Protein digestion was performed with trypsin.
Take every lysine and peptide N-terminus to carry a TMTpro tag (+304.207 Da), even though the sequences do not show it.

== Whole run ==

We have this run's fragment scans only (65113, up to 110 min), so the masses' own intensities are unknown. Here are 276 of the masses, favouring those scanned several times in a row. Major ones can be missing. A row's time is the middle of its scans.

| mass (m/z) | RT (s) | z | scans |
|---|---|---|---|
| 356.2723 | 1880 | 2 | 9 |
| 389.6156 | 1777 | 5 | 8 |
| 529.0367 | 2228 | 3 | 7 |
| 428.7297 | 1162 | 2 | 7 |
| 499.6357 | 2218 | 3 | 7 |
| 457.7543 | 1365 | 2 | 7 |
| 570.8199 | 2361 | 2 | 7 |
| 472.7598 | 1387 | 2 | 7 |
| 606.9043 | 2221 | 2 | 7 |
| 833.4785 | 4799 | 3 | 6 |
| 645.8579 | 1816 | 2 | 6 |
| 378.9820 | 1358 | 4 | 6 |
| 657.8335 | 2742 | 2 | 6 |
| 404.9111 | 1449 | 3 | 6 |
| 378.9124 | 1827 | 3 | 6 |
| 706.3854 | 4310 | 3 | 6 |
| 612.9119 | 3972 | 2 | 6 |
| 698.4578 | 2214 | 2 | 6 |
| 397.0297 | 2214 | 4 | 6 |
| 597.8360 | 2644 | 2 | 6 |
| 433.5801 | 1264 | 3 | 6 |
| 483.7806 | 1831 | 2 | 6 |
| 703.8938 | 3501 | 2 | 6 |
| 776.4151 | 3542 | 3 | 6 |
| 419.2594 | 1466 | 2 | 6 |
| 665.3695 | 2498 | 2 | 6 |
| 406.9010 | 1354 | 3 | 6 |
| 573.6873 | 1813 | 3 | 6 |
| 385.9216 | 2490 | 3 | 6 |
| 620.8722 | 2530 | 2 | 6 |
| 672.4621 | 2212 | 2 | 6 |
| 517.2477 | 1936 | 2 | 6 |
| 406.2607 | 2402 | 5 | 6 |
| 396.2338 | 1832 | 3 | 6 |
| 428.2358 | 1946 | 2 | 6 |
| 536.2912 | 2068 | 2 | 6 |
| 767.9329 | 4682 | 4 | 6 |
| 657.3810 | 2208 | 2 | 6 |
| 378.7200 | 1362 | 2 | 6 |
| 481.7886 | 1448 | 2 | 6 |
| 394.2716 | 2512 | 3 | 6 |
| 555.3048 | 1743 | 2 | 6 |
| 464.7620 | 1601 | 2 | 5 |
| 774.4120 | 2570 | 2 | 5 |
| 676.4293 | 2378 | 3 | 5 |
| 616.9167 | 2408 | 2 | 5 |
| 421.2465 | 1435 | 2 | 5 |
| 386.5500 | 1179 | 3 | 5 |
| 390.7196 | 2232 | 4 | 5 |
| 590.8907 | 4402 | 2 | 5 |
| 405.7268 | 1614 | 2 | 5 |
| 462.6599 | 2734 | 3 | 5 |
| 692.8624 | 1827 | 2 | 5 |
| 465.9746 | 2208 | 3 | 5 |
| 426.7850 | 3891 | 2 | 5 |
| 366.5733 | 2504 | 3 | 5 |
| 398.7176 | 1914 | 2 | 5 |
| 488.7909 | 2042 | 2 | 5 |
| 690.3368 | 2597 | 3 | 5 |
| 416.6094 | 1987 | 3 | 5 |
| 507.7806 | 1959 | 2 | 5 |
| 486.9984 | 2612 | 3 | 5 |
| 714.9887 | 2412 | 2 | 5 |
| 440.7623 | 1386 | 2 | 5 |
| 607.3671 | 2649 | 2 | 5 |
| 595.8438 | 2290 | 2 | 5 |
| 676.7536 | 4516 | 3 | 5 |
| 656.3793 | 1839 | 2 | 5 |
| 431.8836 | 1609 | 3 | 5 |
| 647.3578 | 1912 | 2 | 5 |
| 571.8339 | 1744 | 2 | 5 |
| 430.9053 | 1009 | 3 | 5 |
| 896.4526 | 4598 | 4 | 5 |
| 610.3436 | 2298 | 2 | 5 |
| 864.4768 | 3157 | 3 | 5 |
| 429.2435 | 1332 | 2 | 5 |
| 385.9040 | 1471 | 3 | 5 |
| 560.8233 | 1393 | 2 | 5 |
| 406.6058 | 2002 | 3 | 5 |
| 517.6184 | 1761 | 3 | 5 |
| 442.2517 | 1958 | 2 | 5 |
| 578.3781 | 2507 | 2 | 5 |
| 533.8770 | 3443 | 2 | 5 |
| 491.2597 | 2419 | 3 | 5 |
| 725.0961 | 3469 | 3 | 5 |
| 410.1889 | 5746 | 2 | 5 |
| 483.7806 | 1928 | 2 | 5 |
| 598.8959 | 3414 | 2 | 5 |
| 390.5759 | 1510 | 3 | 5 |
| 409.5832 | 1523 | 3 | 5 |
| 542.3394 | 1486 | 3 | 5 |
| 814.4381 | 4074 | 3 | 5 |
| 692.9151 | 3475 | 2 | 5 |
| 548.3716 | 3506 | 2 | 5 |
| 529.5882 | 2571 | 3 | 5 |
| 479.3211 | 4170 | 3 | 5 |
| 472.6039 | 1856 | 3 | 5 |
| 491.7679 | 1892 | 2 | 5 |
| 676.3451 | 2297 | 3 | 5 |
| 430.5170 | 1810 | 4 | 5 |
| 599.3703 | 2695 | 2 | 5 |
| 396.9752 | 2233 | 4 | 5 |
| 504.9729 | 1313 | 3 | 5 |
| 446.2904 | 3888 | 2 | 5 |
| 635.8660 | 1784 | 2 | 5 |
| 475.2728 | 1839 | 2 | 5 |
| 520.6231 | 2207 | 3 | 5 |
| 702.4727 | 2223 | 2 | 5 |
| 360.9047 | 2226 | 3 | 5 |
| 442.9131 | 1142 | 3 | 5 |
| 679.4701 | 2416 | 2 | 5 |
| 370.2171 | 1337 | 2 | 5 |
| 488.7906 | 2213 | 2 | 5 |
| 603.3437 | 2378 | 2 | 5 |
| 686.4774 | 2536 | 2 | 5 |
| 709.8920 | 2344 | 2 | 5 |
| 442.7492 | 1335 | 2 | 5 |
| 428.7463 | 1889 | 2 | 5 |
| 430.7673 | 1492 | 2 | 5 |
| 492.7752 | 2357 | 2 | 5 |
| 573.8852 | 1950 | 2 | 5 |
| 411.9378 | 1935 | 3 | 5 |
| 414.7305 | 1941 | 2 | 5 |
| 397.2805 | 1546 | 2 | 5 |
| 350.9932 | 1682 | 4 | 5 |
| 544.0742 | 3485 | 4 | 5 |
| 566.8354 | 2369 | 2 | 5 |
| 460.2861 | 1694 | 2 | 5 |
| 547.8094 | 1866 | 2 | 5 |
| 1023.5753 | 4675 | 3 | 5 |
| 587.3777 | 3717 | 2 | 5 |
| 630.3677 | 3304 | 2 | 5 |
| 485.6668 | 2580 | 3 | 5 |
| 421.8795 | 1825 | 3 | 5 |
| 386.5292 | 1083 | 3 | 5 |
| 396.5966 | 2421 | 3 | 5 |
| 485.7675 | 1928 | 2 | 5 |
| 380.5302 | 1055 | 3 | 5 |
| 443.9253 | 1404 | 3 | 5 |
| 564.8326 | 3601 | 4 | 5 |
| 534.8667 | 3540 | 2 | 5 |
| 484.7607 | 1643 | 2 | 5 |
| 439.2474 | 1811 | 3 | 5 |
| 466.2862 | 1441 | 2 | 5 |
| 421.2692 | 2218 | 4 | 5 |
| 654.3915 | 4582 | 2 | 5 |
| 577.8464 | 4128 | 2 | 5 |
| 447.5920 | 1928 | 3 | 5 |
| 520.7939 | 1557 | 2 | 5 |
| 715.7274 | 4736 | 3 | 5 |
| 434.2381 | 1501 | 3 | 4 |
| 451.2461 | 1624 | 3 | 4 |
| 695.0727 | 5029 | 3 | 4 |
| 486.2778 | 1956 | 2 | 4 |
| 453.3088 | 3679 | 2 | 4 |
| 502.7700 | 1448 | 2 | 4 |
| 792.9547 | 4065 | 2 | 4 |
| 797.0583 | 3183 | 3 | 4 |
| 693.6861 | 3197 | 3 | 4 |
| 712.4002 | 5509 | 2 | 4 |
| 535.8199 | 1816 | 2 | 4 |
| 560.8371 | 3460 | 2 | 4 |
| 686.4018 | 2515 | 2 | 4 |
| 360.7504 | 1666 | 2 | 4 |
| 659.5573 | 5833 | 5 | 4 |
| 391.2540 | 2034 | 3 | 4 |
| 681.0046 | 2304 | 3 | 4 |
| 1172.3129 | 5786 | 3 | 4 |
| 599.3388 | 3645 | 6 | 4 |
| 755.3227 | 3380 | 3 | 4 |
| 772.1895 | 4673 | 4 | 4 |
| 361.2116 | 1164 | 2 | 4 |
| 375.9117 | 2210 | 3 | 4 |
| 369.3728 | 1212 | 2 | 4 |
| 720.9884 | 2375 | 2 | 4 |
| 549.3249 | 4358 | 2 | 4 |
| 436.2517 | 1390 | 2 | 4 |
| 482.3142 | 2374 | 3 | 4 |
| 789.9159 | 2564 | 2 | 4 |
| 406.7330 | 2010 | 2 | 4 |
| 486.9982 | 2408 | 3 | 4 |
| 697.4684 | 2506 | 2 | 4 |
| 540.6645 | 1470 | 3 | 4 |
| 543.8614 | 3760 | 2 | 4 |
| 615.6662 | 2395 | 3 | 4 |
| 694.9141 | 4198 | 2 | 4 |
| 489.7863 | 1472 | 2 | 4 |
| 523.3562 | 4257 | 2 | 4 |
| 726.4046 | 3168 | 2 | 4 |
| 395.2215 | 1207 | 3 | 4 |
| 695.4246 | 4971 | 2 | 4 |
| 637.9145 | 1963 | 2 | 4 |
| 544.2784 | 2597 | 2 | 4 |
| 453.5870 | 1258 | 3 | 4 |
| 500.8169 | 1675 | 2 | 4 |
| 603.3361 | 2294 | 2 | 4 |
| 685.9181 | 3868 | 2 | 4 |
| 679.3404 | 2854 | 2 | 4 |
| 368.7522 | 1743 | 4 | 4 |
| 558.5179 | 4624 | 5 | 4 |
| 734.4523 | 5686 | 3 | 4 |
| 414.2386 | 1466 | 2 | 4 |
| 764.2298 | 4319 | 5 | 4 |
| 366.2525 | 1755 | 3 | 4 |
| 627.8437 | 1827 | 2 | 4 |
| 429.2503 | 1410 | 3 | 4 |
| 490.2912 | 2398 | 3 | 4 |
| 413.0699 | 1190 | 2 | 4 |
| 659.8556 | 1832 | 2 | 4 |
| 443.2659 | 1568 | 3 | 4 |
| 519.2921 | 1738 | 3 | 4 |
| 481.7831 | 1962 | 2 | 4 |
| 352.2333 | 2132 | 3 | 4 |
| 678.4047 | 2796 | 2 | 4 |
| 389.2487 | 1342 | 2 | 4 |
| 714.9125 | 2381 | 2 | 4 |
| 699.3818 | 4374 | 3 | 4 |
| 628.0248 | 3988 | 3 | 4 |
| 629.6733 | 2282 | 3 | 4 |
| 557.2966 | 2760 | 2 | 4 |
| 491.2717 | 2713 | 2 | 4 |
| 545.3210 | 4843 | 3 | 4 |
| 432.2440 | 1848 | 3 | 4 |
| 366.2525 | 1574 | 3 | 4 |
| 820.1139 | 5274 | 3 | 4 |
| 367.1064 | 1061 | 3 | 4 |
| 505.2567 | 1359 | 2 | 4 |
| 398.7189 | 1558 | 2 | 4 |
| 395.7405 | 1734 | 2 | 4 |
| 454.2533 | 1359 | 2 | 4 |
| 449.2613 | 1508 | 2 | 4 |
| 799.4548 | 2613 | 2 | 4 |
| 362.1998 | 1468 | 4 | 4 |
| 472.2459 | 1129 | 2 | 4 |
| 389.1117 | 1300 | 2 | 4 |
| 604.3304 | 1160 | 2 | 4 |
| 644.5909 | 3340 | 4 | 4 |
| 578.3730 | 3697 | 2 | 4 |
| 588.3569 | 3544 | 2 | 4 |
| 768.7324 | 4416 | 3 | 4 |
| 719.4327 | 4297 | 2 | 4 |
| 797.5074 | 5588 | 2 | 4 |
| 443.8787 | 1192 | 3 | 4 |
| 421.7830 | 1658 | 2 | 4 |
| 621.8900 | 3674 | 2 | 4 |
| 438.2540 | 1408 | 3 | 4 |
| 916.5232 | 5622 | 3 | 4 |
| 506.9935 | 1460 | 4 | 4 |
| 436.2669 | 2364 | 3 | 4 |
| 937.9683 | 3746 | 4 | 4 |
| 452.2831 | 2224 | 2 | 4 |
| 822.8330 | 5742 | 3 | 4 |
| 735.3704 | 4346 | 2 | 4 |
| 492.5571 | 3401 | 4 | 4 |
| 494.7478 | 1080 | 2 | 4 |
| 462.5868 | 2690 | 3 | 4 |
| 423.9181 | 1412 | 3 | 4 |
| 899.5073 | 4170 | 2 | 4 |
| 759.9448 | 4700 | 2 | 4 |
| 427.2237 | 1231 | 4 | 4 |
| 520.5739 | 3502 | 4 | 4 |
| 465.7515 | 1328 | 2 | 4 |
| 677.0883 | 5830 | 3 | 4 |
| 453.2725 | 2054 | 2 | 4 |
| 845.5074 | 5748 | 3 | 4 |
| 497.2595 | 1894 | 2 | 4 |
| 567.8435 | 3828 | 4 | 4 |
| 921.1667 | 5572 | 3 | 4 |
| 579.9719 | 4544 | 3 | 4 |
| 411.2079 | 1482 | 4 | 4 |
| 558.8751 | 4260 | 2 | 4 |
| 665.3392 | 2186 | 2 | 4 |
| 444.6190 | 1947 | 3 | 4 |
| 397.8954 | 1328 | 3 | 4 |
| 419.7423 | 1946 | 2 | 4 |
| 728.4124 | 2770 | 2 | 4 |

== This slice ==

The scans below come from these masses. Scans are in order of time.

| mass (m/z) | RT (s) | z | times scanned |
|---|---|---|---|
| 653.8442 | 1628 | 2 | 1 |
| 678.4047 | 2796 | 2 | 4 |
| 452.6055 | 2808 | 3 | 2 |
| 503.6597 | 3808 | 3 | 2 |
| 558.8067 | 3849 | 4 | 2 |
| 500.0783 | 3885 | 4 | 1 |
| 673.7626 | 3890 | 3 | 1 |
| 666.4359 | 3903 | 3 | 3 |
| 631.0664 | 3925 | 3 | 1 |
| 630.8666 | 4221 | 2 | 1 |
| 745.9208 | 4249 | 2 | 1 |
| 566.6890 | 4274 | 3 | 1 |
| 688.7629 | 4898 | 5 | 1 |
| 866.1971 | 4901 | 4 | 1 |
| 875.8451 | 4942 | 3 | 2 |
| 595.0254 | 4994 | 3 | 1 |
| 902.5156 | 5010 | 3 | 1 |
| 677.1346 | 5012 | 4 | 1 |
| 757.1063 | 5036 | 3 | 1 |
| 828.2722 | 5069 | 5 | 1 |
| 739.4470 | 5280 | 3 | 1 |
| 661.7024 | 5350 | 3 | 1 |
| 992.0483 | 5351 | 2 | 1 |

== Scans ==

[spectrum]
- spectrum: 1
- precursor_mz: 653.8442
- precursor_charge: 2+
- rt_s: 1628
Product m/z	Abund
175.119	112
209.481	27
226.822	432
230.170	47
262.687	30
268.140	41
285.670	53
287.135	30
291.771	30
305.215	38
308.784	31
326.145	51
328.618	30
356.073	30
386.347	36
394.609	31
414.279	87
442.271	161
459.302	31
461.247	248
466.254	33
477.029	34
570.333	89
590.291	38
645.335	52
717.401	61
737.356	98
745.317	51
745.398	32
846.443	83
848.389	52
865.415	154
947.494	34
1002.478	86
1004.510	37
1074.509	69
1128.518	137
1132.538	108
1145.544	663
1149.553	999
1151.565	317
Assignments: 175.119: y1; 287.135: y5-NH3++; 305.215: whole tag; 414.279: a1; 442.271: b1; 461.247: y4; 570.333: b2; 590.291: y5; 645.335: parent-NH3++; 717.401: b3; 737.356: y6; 846.443: b4; 848.389: y7-NH3; 865.415: y7; 947.494: b5; 1004.510: b6
Likeliest peptide: HQFETGQR, firm

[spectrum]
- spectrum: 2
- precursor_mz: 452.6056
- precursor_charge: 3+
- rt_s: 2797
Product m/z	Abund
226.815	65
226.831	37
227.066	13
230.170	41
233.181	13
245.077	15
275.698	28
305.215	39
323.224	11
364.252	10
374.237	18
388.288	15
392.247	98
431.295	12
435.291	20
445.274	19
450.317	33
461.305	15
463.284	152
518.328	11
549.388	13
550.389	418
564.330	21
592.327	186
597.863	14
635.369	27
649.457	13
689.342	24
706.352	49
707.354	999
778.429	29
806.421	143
Assignments: 275.698: y2++; 305.215: whole tag; 374.237: y4-NH3++; 550.389: y2; 564.330: a3; 592.327: b3; 649.457: y3; 689.342: b4-H2O; 707.354: b4; 778.429: a5; 806.421: b5
Likeliest peptide: TADDVVK, tentative

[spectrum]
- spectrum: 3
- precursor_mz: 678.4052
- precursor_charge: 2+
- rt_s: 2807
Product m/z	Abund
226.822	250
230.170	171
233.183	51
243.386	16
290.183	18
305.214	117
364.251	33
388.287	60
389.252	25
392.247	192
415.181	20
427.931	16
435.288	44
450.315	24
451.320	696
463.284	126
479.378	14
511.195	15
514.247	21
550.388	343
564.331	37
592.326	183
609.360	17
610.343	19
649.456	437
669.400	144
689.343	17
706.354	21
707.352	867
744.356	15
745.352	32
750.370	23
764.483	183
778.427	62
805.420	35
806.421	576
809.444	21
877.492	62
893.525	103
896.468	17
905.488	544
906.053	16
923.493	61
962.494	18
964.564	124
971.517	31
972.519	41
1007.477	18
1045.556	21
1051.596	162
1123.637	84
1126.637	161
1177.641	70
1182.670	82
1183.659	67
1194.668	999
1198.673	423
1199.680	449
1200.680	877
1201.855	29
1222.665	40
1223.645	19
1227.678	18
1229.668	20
Assignments: 305.214: whole tag; 451.320: y1; 550.388: y2; 564.331: a3; 592.326: b3; 649.456: y3; 669.400: parent-H2O++; 689.343: b4-H2O; 707.352: b4; 764.483: y4; 778.427: a5; 806.421: b5; 877.492: a6; 905.488: b6
Likeliest peptide: TADDVVK, speculative

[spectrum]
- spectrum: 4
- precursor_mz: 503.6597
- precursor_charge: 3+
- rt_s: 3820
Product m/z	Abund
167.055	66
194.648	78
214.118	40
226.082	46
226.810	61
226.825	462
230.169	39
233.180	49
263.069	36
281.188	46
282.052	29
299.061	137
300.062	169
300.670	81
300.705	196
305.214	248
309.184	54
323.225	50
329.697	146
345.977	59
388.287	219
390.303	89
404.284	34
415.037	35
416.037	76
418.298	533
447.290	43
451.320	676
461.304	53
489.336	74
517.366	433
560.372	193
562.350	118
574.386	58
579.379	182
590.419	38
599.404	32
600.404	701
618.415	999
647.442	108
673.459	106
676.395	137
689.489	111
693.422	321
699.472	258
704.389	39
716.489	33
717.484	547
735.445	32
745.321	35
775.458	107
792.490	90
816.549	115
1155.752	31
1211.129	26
Assignments: 214.118: int VN; 305.214: whole tag; 390.303: a1; 418.298: b1; 451.320: y1; 517.366: b2; 562.350: y2-NH3; 579.379: y2; 590.419: a3; 600.404: b3-H2O; 618.415: b3; 676.395: y3-NH3; 689.489: a4; 693.422: y3; 699.472: b4-H2O; 717.484: b4; 775.458: y4-NH3; 792.490: y4; 816.549: b5
Likeliest peptide: LVTVVNQK, firm

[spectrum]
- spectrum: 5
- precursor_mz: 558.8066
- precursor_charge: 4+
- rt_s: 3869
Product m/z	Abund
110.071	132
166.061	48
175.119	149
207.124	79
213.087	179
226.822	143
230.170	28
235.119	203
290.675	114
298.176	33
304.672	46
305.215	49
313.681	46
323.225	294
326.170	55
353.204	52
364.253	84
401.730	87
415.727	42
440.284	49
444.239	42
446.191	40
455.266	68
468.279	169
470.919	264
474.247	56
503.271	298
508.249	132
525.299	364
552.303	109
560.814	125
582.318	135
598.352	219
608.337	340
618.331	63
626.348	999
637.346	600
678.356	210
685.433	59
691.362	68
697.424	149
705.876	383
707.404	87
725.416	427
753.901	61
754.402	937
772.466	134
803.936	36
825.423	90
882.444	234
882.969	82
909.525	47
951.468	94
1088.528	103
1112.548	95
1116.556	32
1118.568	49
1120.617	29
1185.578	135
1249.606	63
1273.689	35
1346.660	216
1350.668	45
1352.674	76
Assignments: none
Likeliest peptide: unidentified

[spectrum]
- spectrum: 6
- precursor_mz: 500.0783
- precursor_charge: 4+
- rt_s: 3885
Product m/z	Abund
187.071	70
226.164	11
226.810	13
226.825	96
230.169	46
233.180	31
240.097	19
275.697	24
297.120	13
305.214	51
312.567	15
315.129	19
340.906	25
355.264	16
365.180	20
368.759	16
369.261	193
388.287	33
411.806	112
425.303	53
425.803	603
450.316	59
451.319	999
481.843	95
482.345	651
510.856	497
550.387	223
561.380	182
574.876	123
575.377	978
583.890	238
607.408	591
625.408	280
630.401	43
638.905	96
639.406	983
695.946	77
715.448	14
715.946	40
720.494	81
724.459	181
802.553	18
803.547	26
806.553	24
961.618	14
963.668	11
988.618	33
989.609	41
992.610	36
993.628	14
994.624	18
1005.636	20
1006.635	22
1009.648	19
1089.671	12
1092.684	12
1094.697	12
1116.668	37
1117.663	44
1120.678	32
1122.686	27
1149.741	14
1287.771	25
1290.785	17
Assignments: 187.071: int GE; 226.164: y1++; 275.697: y2++; 297.120: int GEQ-H2O; 305.214: whole tag; 315.129: int GEQ; 369.261: b1++; 425.803: b2++; 451.319: y1; 482.345: b3++; 510.856: b4++; 550.387: y2; 575.377: b5++; 607.408: y3; 630.401: b6-H2O++; 639.406: b6++; 695.946: b7++; 715.448: b8-H2O++; 715.946: b8-NH3++; 720.494: y4; 724.459: b8++; 1149.741: b5
Likeliest peptide: KIIGEQLGVK, firm

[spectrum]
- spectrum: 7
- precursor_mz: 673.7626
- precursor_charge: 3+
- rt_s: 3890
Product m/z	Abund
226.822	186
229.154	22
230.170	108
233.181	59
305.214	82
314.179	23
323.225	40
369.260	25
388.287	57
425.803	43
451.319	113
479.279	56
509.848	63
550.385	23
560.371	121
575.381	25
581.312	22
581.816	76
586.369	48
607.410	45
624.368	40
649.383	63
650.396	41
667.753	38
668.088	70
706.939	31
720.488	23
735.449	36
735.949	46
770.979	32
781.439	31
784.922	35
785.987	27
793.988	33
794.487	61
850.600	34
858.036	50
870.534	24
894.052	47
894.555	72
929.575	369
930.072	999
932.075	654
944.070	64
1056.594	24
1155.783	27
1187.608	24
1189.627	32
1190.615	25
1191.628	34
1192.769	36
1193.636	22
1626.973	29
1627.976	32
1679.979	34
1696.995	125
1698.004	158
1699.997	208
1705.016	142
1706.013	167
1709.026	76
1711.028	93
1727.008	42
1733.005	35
Assignments: 305.214: whole tag; 369.260: b1++; 425.803: b2++; 451.319: y1; 550.385: y2; 586.369: b5++; 607.410: y3; 650.396: b6++; 667.753: parent-H2O+++; 668.088: parent-NH3+++; 706.939: b7++; 720.488: y4; 735.449: b8++; 735.949: b8++ iso1; 850.600: b2; 1056.594: y7
Likeliest peptide: KIIGEQLGVK and a sodium ion in place of a proton (+21.982 Da), position not fixed by the fragments, tentative

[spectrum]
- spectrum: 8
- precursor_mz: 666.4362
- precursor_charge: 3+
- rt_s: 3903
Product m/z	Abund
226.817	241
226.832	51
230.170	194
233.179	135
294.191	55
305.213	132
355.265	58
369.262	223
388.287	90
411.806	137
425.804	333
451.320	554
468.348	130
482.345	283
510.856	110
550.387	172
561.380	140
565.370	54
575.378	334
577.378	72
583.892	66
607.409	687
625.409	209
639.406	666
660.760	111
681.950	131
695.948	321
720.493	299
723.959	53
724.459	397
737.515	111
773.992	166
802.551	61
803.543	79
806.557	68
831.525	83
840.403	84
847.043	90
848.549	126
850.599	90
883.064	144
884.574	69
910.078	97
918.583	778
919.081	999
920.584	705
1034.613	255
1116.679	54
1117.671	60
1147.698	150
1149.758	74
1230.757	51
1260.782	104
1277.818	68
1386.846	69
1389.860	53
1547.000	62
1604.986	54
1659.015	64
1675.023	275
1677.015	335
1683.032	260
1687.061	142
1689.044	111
The same neutral mass as scan 6, in a different charge state and at about the same time. The peaks in common include that scan's b5++, b6++, b7++, b8++, y1, y2, y3 and y4.
Assignments: 305.213: whole tag; 369.262: b1++; 425.804: b2++; 451.320: y1; 482.345: b3++; 510.856: b4++; 550.387: y2; 575.378: b5++; 607.409: y3; 639.406: b6++; 660.760: parent-NH3+++; 695.948: b7++; 720.493: y4; 724.459: b8++; 737.515: b1; 773.992: b9++; 831.525: y5-NH3; 848.549: y5; 850.599: b2; 1034.613: y7; 1147.698: y8; 1149.758: b5; 1260.782: y9
Likeliest peptide: KIIGEQLGVK, firm

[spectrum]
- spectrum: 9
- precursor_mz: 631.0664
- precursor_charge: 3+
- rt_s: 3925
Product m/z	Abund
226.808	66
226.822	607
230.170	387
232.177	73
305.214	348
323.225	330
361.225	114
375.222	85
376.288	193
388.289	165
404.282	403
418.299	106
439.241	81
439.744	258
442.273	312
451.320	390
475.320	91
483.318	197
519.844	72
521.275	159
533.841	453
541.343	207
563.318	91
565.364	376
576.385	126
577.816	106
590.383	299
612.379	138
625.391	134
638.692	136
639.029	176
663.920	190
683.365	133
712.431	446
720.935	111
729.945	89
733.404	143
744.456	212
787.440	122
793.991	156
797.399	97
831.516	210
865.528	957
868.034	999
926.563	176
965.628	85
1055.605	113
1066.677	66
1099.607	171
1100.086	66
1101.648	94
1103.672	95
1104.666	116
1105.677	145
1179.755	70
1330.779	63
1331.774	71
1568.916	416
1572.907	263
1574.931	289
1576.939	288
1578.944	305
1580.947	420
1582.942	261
Assignments: 305.214: whole tag; 376.288: a1; 404.282: b1; 451.320: y1; 483.318: b3++; 533.841: b4++; 565.364: y2; 590.383: b5++; 625.391: parent-NH3+++; 663.920: b6++; 712.431: y3; 720.935: b7++; 744.456: y7++; 926.563: y5; 965.628: b3; 1055.605: y6; 1066.677: b4; 1179.755: b5
Likeliest peptide: VKETLFNK, firm

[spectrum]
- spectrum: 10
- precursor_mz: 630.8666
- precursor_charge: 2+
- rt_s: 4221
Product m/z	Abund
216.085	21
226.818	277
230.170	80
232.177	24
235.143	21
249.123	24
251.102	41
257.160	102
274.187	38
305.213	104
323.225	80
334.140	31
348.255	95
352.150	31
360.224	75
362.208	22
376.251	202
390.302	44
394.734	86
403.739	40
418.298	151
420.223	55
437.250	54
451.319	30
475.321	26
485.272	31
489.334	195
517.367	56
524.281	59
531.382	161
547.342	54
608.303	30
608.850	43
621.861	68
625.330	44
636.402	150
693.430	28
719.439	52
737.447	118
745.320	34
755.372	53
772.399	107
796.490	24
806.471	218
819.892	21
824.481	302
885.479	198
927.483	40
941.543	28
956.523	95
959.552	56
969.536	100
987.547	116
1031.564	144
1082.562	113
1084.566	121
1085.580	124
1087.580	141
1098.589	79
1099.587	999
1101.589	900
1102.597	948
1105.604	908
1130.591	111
Assignments: 257.160: y2-NH3; 274.187: y2; 305.213: whole tag; 334.140: int TSY-H2O; 348.255: a1; 352.150: int TSY; 362.208: int LFT; 376.251: b1; 420.223: y3-NH3; 437.250: y3; 489.334: b2; 524.281: y4; 608.303: y5-NH3; 621.861: parent-H2O++; 625.330: y5; 636.402: b3; 719.439: b4-H2O; 737.447: b4; 755.372: y6-NH3; 772.399: y6; 796.490: a5; 806.471: b5-H2O; 824.481: b5; 885.479: y7; 959.552: a6; 969.536: b6-H2O; 987.547: b6
Likeliest peptide: ALFTSYVR, firm

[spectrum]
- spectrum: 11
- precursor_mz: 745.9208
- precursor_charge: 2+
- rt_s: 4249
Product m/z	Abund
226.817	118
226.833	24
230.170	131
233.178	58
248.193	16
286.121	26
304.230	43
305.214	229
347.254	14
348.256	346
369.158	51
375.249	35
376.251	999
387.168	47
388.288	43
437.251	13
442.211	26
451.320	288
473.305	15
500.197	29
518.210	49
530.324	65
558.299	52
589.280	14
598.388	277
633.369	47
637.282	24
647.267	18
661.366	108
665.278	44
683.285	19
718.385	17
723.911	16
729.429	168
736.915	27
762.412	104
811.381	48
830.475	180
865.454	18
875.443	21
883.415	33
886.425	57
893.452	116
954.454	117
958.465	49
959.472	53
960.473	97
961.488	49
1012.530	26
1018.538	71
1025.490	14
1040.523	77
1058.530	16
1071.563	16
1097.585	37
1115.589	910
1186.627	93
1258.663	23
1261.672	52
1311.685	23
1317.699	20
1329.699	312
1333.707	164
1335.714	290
Assignments: 286.121: int PGM; 305.214: whole tag; 348.256: a1; 376.251: b1; 387.168: int PGMT; 451.320: y1; 473.305: b2; 518.210: int PGMTM; 530.324: b3; 558.299: y7++; 598.388: y2; 633.369: a4; 661.366: b4; 665.278: int PGMTMF; 729.429: y3; 736.915: parent-H2O++; 762.412: b5; 830.475: y4; 865.454: a6; 875.443: b6-H2O; 893.452: b6; 1012.530: a7; 1018.538: y6; 1040.523: b7; 1097.585: y7-H2O; 1115.589: y7
Likeliest peptide: APGMTMFK, firm

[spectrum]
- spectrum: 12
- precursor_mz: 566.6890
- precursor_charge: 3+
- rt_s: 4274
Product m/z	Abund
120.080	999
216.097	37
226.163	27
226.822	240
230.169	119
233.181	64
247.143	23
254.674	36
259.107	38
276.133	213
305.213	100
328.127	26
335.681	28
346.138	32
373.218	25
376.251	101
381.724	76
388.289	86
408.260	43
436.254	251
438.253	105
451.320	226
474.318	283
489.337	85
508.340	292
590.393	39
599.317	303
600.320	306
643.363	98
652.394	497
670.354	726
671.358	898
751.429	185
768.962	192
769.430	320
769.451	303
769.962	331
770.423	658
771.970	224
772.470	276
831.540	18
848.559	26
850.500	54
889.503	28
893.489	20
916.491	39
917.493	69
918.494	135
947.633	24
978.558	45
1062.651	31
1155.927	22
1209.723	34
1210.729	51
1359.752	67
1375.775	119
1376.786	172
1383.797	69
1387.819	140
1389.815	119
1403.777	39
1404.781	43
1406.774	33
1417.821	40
Assignments: 120.080: F immonium; 305.213: whole tag; 376.251: b1; 474.318: y5++; 489.337: b2; 590.393: y2-NH3; 751.429: b4; 831.540: y4-NH3; 848.559: y4; 850.500: b5; 947.633: y5; 978.558: b6; 1062.651: y6; 1209.723: y7
Likeliest peptide: ALFDVQIKR, good

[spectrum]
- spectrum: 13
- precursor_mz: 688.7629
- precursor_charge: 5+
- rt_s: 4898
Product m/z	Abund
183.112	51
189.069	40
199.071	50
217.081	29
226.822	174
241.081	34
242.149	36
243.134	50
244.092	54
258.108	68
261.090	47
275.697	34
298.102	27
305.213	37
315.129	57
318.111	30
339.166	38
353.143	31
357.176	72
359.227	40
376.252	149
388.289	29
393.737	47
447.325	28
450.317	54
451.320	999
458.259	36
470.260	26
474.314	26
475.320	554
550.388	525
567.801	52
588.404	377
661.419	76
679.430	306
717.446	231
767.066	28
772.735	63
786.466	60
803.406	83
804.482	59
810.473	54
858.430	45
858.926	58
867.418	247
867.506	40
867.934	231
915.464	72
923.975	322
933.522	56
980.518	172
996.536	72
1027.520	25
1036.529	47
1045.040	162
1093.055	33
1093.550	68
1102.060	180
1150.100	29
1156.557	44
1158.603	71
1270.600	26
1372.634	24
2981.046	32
Assignments: 189.069: int GM; 199.071: int ES-H2O; 217.081: int ES; 242.149: int QL; 243.134: int IE; 244.092: int EN; 258.108: int QE; 261.090: int ME; 275.697: y2++; 305.213: whole tag; 315.129: int QEG; 318.111: int EGM; 357.176: int DQL; 376.252: b1; 447.325: a2; 451.320: y1; 470.260: int DQLL; 475.320: b2; 550.388: y2; 588.404: b3; 661.419: y3-H2O; 679.430: y3; 717.446: b4; 786.466: b5-H2O; 803.406: b12++; 804.482: b5; 810.473: y4; 858.430: b13-H2O++; 858.926: b13-NH3++; 915.464: b14-NH3++; 923.975: b14++; 933.522: b6; 980.518: b15++; 996.536: y6; 1036.529: b16-NH3++; 1045.040: b16++; 1093.055: b17-H2O++; 1093.550: b17-NH3++; 1102.060: b17++; 1150.100: b18-NH3++; 1158.603: b18++
Likeliest peptide: AVIESENSAERDQLLENLQEGMEVK, firm

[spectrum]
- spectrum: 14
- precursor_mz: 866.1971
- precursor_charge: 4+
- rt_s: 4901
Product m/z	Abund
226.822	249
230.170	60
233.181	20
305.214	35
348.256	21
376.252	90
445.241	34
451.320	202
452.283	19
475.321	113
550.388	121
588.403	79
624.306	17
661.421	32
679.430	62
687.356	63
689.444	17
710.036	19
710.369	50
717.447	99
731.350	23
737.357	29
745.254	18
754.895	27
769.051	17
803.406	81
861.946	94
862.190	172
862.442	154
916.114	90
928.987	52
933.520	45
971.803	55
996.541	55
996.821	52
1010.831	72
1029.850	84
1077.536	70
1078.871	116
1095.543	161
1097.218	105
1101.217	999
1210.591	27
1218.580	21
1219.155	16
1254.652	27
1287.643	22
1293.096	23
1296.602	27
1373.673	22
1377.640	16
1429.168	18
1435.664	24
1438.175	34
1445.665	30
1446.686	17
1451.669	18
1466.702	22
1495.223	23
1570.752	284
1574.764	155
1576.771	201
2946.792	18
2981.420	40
Assignments: 305.214: whole tag; 348.256: a1; 376.252: b1; 451.320: y1; 475.321: b2; 550.388: y2; 588.403: b3; 661.421: y3-H2O; 679.430: y3; 687.356: y9++; 710.036: y15+++; 717.447: b4; 803.406: b12++; 861.946: parent-NH3++++; 862.190: parent-NH3++++ iso1; 862.442: parent-NH3++++ iso2; 928.987: y13++; 933.520: b6; 1429.168: y22-NH3++
Likeliest peptide: AVIESENSAERDQLLENLQEGMEVK, carrying a sodium ion in place of a proton (+21.982 Da) at an undetermined site, tentative

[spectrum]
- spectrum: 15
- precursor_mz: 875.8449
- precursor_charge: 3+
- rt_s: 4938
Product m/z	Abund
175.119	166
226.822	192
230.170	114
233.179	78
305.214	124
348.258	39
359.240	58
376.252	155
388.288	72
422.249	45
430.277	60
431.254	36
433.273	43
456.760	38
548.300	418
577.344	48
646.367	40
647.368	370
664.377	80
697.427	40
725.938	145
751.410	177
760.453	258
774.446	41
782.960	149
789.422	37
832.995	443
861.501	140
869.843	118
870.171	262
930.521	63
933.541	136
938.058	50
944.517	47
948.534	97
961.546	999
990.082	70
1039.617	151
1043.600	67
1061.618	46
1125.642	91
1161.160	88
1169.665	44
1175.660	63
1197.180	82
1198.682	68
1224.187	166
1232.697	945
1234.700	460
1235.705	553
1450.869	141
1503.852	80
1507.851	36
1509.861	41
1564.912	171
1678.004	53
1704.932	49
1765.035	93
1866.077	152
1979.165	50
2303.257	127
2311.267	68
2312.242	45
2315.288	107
Assignments: 175.119: y1; 305.214: whole tag; 348.258: a1; 359.240: y3; 376.252: b1; 430.277: y4; 433.273: b2; 548.300: b3; 577.344: y5; 646.367: y6-H2O; 647.368: b4; 664.377: y6; 697.427: y10++; 725.938: y11++; 751.410: y7; 760.453: b5; 774.446: y12-NH3++; 782.960: y12++; 832.995: b11++; 861.501: b6; 869.843: parent-H2O+++; 870.171: parent-NH3+++; 930.521: b7-H2O; 933.541: y15++; 938.058: b13++; 944.517: y9-NH3; 948.534: b7; 961.546: y9; 990.082: y16++; 1039.617: y17++; 1043.600: b8-H2O; 1061.618: b8; 1125.642: y19++; 1161.160: b18-NH3++; 1169.665: b18++; 1175.660: b9; 1450.869: y11; 1564.912: y12; 1678.004: y13; 1765.035: y14; 1866.077: y15; 1979.165: y16
Likeliest peptide: AGDVITSLNGKPISSFAALR, firm

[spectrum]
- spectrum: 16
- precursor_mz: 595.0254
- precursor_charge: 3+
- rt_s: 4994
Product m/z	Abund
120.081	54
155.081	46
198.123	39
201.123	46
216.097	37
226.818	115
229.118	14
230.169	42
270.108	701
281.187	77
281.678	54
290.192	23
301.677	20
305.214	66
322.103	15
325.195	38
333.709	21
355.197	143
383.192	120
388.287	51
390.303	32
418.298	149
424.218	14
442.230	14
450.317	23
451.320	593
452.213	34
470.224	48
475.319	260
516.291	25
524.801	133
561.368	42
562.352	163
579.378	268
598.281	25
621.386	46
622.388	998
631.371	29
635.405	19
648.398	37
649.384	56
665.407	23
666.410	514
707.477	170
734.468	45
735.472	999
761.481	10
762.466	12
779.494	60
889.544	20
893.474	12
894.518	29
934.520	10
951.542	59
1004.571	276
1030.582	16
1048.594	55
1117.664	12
Assignments: 120.081: F immonium; 155.081: int PG; 201.123: int LS; 216.097: int SQ; 229.118: int DL; 270.108: int PGD; 281.678: y2-NH3++; 290.192: y2++; 305.214: whole tag; 325.195: y3-NH3++; 333.709: y3++; 383.192: int LPGD; 390.303: a1; 418.298: b1; 451.320: y1; 470.224: int PGDLS; 475.319: b2; 516.291: y7-NH3++; 524.801: y7++; 561.368: y2-H2O; 562.352: y2-NH3; 579.378: y2; 598.281: int PGDLSQ; 622.388: b3; 648.398: y3-H2O; 649.384: y3-NH3; 666.410: y3; 707.477: a4; 735.472: b4; 761.481: y4-H2O; 762.466: y4-NH3; 779.494: y4; 889.544: b6; 894.518: y5; 934.520: y6-NH3; 951.542: y6; 1004.571: b7; 1030.582: y7-H2O; 1048.594: y7; 1117.664: b8
Likeliest peptide: LGFLPGDLSQK, firm

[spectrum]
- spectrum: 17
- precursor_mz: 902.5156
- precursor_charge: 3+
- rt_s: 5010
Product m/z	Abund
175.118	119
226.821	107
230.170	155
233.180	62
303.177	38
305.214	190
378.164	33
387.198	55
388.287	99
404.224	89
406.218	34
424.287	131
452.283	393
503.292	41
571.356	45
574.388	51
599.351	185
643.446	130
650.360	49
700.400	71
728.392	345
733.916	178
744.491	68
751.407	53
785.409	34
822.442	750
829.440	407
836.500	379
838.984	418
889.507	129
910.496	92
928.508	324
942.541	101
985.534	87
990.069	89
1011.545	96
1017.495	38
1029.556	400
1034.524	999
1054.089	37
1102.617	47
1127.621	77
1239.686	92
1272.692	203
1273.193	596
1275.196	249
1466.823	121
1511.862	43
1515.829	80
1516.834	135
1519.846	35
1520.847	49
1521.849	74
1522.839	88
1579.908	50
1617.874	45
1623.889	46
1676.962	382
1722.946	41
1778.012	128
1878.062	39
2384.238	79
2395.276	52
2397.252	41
Assignments: 175.118: y1; 303.177: y2; 305.214: whole tag; 378.164: int FET; 387.198: y3-NH3; 404.224: y3; 424.287: a1; 452.283: b1; 503.292: y4; 571.356: a2; 599.351: b2; 643.446: int PIK; 650.360: y5; 700.400: a3; 728.392: b3; 733.916: y10++; 744.491: int TPIK; 751.407: y6; 822.442: y7; 829.440: b4; 836.500: b9++; 838.984: y12++; 889.507: y13++; 910.496: b5-H2O; 928.508: b5; 942.541: b11++; 1011.545: b6-H2O; 1017.495: y9-NH3; 1029.556: b6; 1034.524: y9; 1054.089: y16++; 1127.621: y17++; 1239.686: b8; 1466.823: y10; 1579.908: y11; 1676.962: y12; 1778.012: y13
Likeliest peptide: FFETVTPIKPDATFVTQR, good

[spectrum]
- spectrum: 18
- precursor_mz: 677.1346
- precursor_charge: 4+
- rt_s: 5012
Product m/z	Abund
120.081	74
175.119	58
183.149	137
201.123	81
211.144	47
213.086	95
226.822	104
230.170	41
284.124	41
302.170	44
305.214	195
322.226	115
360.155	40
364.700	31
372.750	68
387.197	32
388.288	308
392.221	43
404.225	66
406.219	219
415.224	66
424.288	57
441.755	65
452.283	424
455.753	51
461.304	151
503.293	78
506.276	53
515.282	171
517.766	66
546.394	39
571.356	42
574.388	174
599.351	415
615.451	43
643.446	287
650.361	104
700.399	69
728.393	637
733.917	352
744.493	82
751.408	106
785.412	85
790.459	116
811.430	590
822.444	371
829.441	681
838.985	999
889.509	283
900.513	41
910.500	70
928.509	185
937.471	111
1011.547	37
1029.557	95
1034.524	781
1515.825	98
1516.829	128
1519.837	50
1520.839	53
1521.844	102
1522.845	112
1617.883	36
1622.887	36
The same neutral mass as scan 17, at another charge and at about the same time. Recurring here: scan 17's y4, y5, y6, y7, y9, y10++, y12++ and y13++.
Assignments: 120.081: F immonium; 175.119: y1; 183.149: int PI-CO; 201.123: int TV; 211.144: int PI; 213.086: int PD; 284.124: int PDA; 302.170: int TVT; 305.214: whole tag; 387.197: y3-NH3; 404.225: y3; 424.288: a1; 452.283: b1; 503.293: y4; 517.766: y9++; 546.394: int IK; 571.356: a2; 599.351: b2; 643.446: int PIK; 650.361: y5; 700.399: a3; 728.393: b3; 733.917: y10++; 744.493: int TPIK; 751.408: y6; 790.459: y11++; 811.430: b4-H2O; 822.444: y7; 829.441: b4; 838.985: y12++; 889.509: y13++; 900.513: a5; 910.500: b5-H2O; 928.509: b5; 937.471: y8; 1011.547: b6-H2O; 1029.557: b6; 1034.524: y9
Likeliest peptide: FFETVTPIKPDATFVTQR, firm

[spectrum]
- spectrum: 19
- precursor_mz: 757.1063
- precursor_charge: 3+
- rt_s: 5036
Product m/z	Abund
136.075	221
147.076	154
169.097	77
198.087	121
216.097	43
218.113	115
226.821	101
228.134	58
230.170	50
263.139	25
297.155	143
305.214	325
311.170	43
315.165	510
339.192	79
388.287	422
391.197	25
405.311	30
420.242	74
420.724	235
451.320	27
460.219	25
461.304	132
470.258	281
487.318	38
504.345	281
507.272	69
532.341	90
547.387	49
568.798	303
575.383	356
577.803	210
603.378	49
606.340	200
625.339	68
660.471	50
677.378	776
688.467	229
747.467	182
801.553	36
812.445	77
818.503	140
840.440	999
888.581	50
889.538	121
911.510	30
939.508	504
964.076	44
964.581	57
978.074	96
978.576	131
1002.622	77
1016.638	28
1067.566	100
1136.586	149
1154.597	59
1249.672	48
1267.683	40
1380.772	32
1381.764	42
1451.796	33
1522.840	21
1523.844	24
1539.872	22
Assignments: 136.075: Y immonium; 147.076: y1; 169.097: int PA; 198.087: int QS-H2O; 216.097: int QS; 218.113: y2; 228.134: int VQ; 263.139: int YV; 297.155: y3-H2O; 305.214: whole tag; 315.165: y3; 391.197: int YVQ; 420.242: b1; 504.345: int AK; 507.272: b2; 575.383: int AAK; 606.340: b3; 677.378: b4; 688.467: int LAAK; 747.467: y4; 812.445: a5; 818.503: y5; 840.440: b5; 889.538: y6; 911.510: a6; 939.508: b6; 978.074: b13++; 978.576: b13++ iso1; 1002.622: y7; 1067.566: b7; 1136.586: b8-H2O; 1154.597: b8; 1249.672: b9-H2O; 1267.683: b9; 1380.772: b10; 1381.764: b10 iso1; 1451.796: b11; 1522.840: b12; 1523.844: b12 iso1
Likeliest peptide: DSVAYVQSLLAAKPAQ, firm

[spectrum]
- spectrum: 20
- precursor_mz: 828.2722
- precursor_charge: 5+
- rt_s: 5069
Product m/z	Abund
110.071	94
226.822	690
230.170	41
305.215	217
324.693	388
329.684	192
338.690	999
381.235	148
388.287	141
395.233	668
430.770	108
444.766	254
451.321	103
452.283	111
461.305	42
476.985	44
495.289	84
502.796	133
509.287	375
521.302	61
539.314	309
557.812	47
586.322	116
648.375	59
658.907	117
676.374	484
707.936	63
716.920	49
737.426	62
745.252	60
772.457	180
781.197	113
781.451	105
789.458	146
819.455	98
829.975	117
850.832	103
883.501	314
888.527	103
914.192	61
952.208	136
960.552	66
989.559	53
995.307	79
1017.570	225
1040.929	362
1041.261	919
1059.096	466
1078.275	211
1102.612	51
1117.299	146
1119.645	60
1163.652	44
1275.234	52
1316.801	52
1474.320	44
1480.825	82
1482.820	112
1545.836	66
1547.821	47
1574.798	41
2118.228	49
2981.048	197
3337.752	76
Assignments: 110.071: H immonium; 305.215: whole tag; 329.684: b3-H2O++; 338.690: b3++; 395.233: b4++; 444.766: b5++; 452.283: b1; 509.287: b6++; 521.302: b2-H2O; 539.314: b2; 557.812: b7++; 586.322: b8++; 648.375: a3; 676.374: b3; 707.936: y10++; 737.426: int NW(kyn)K; 772.457: y11++; 789.458: b4; 829.975: y12++; 883.501: y8; 888.527: b5; 1017.570: b6; 1040.929: y22+++; 1041.261: y22+++ iso1; 1059.096: y16++
Likeliest peptide: FSHLVEPGLNW(kyn)KPTFIDEVKPVNVEAVR, good

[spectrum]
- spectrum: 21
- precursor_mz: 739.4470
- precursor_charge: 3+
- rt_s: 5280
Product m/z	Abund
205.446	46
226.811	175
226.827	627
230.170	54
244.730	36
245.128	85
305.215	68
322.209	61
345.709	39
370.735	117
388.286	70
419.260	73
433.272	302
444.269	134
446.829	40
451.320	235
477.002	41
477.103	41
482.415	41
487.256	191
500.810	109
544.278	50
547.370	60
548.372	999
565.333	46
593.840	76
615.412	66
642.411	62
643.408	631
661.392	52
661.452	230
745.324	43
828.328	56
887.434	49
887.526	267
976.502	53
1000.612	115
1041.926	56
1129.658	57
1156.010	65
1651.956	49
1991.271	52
Assignments: 245.128: int PF; 305.215: whole tag; 433.272: b1; 451.320: y1; 487.256: int PFLE; 544.278: int PFLEG; 548.372: y2; 615.412: a3; 643.408: b3; 661.452: y3; 887.526: b5; 1000.612: b6; 1129.658: b7; 1651.956: b13-NH3
Likeliest peptide: QPLPFLEGAGQIIPK, firm

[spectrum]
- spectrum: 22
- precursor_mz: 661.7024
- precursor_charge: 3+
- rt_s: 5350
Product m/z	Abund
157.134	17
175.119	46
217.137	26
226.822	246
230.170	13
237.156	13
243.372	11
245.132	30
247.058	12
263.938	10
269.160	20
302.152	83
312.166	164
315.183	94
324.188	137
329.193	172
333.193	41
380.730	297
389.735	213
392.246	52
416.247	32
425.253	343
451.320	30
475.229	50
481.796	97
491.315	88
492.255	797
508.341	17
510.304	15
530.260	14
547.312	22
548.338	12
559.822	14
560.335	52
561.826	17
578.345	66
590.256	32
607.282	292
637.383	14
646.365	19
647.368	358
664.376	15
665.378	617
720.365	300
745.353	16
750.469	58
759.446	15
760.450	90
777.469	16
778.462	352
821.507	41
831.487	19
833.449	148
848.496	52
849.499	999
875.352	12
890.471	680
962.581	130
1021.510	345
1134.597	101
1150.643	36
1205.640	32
Assignments: 175.119: y1; 217.137: int IM-CO; 245.132: int IM; 302.152: int IMG; 312.166: y3-NH3; 329.193: y3; 392.246: b1; 475.229: y4-NH3; 491.315: b2; 492.255: y4; 560.335: b3-H2O; 578.345: b3; 590.256: y5-NH3; 607.282: y5; 637.383: a4; 647.368: b4-H2O; 665.378: b4; 720.365: y6; 750.469: a5; 760.450: b5-H2O; 778.462: b5; 821.507: a6; 831.487: b6-H2O; 833.449: y7; 849.499: b6; 890.471: y8; 962.581: b7; 1021.510: y9; 1134.597: y10; 1150.643: b9; 1205.640: y11
Likeliest peptide: SVSSLAIMGLIDYPGR, firm

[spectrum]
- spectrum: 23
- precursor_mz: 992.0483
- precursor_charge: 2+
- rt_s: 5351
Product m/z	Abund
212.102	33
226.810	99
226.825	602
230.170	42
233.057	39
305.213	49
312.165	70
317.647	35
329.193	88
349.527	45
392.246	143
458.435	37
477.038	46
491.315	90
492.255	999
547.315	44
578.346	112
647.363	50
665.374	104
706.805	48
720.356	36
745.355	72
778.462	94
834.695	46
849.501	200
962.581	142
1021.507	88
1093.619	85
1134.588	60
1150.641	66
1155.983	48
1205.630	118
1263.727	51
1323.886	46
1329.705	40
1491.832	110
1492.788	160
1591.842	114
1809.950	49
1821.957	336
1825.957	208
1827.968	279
The same neutral mass as scan 22, at another charge and at about the same time. The peaks in common include scan 22's b7, b9, y3, y4, y6, y9, y10 and y11.
Assignments: 305.213: whole tag; 312.165: y3-NH3; 329.193: y3; 392.246: b1; 491.315: b2; 492.255: y4; 578.346: b3; 647.363: b4-H2O; 665.374: b4; 720.356: y6; 778.462: b5; 849.501: b6; 962.581: b7; 1021.507: y9; 1093.619: b8; 1134.588: y10; 1150.641: b9; 1205.630: y11; 1263.727: b10; 1491.832: b12; 1492.788: y14; 1591.842: y15
Likeliest peptide: SVSSLAIMGLIDYPGR, firm

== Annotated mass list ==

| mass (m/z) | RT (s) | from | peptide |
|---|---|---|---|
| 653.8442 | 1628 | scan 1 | HQFETGQR |
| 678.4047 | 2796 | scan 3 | TADDVVK (only a guess) |
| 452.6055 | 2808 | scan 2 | TADDVVK (only a guess) |
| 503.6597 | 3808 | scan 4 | LVTVVNQK |
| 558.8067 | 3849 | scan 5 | no label |
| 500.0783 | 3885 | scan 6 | KIIGEQLGVK |
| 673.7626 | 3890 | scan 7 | KIIGEQLGVK, carrying a sodium ion in place of a proton (+21.982 Da) at an undetermined site (only a guess) |
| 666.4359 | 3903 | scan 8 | KIIGEQLGVK |
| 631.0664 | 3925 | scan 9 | VKETLFNK |
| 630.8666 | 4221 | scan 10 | ALFTSYVR |
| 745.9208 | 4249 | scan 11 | APGMTMFK |
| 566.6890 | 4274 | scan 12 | ALFDVQIKR |
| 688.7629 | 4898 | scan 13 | AVIESENSAERDQLLENLQEGMEVK |
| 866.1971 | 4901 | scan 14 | AVIESENSAERDQLLENLQEGMEVK and a sodium ion in place of a proton (+21.982 Da), position not fixed by the fragments (only a guess) |
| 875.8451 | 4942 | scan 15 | AGDVITSLNGKPISSFAALR |
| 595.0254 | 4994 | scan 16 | LGFLPGDLSQK |
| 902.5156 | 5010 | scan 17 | FFETVTPIKPDATFVTQR |
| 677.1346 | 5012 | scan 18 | FFETVTPIKPDATFVTQR |
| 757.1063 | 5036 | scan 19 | DSVAYVQSLLAAKPAQ |
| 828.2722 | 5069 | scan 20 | FSHLVEPGLNW(kyn)KPTFIDEVKPVNVEAVR |
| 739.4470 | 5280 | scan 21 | QPLPFLEGAGQIIPK |
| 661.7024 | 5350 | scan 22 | SVSSLAIMGLIDYPGR |
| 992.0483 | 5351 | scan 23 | SVSSLAIMGLIDYPGR |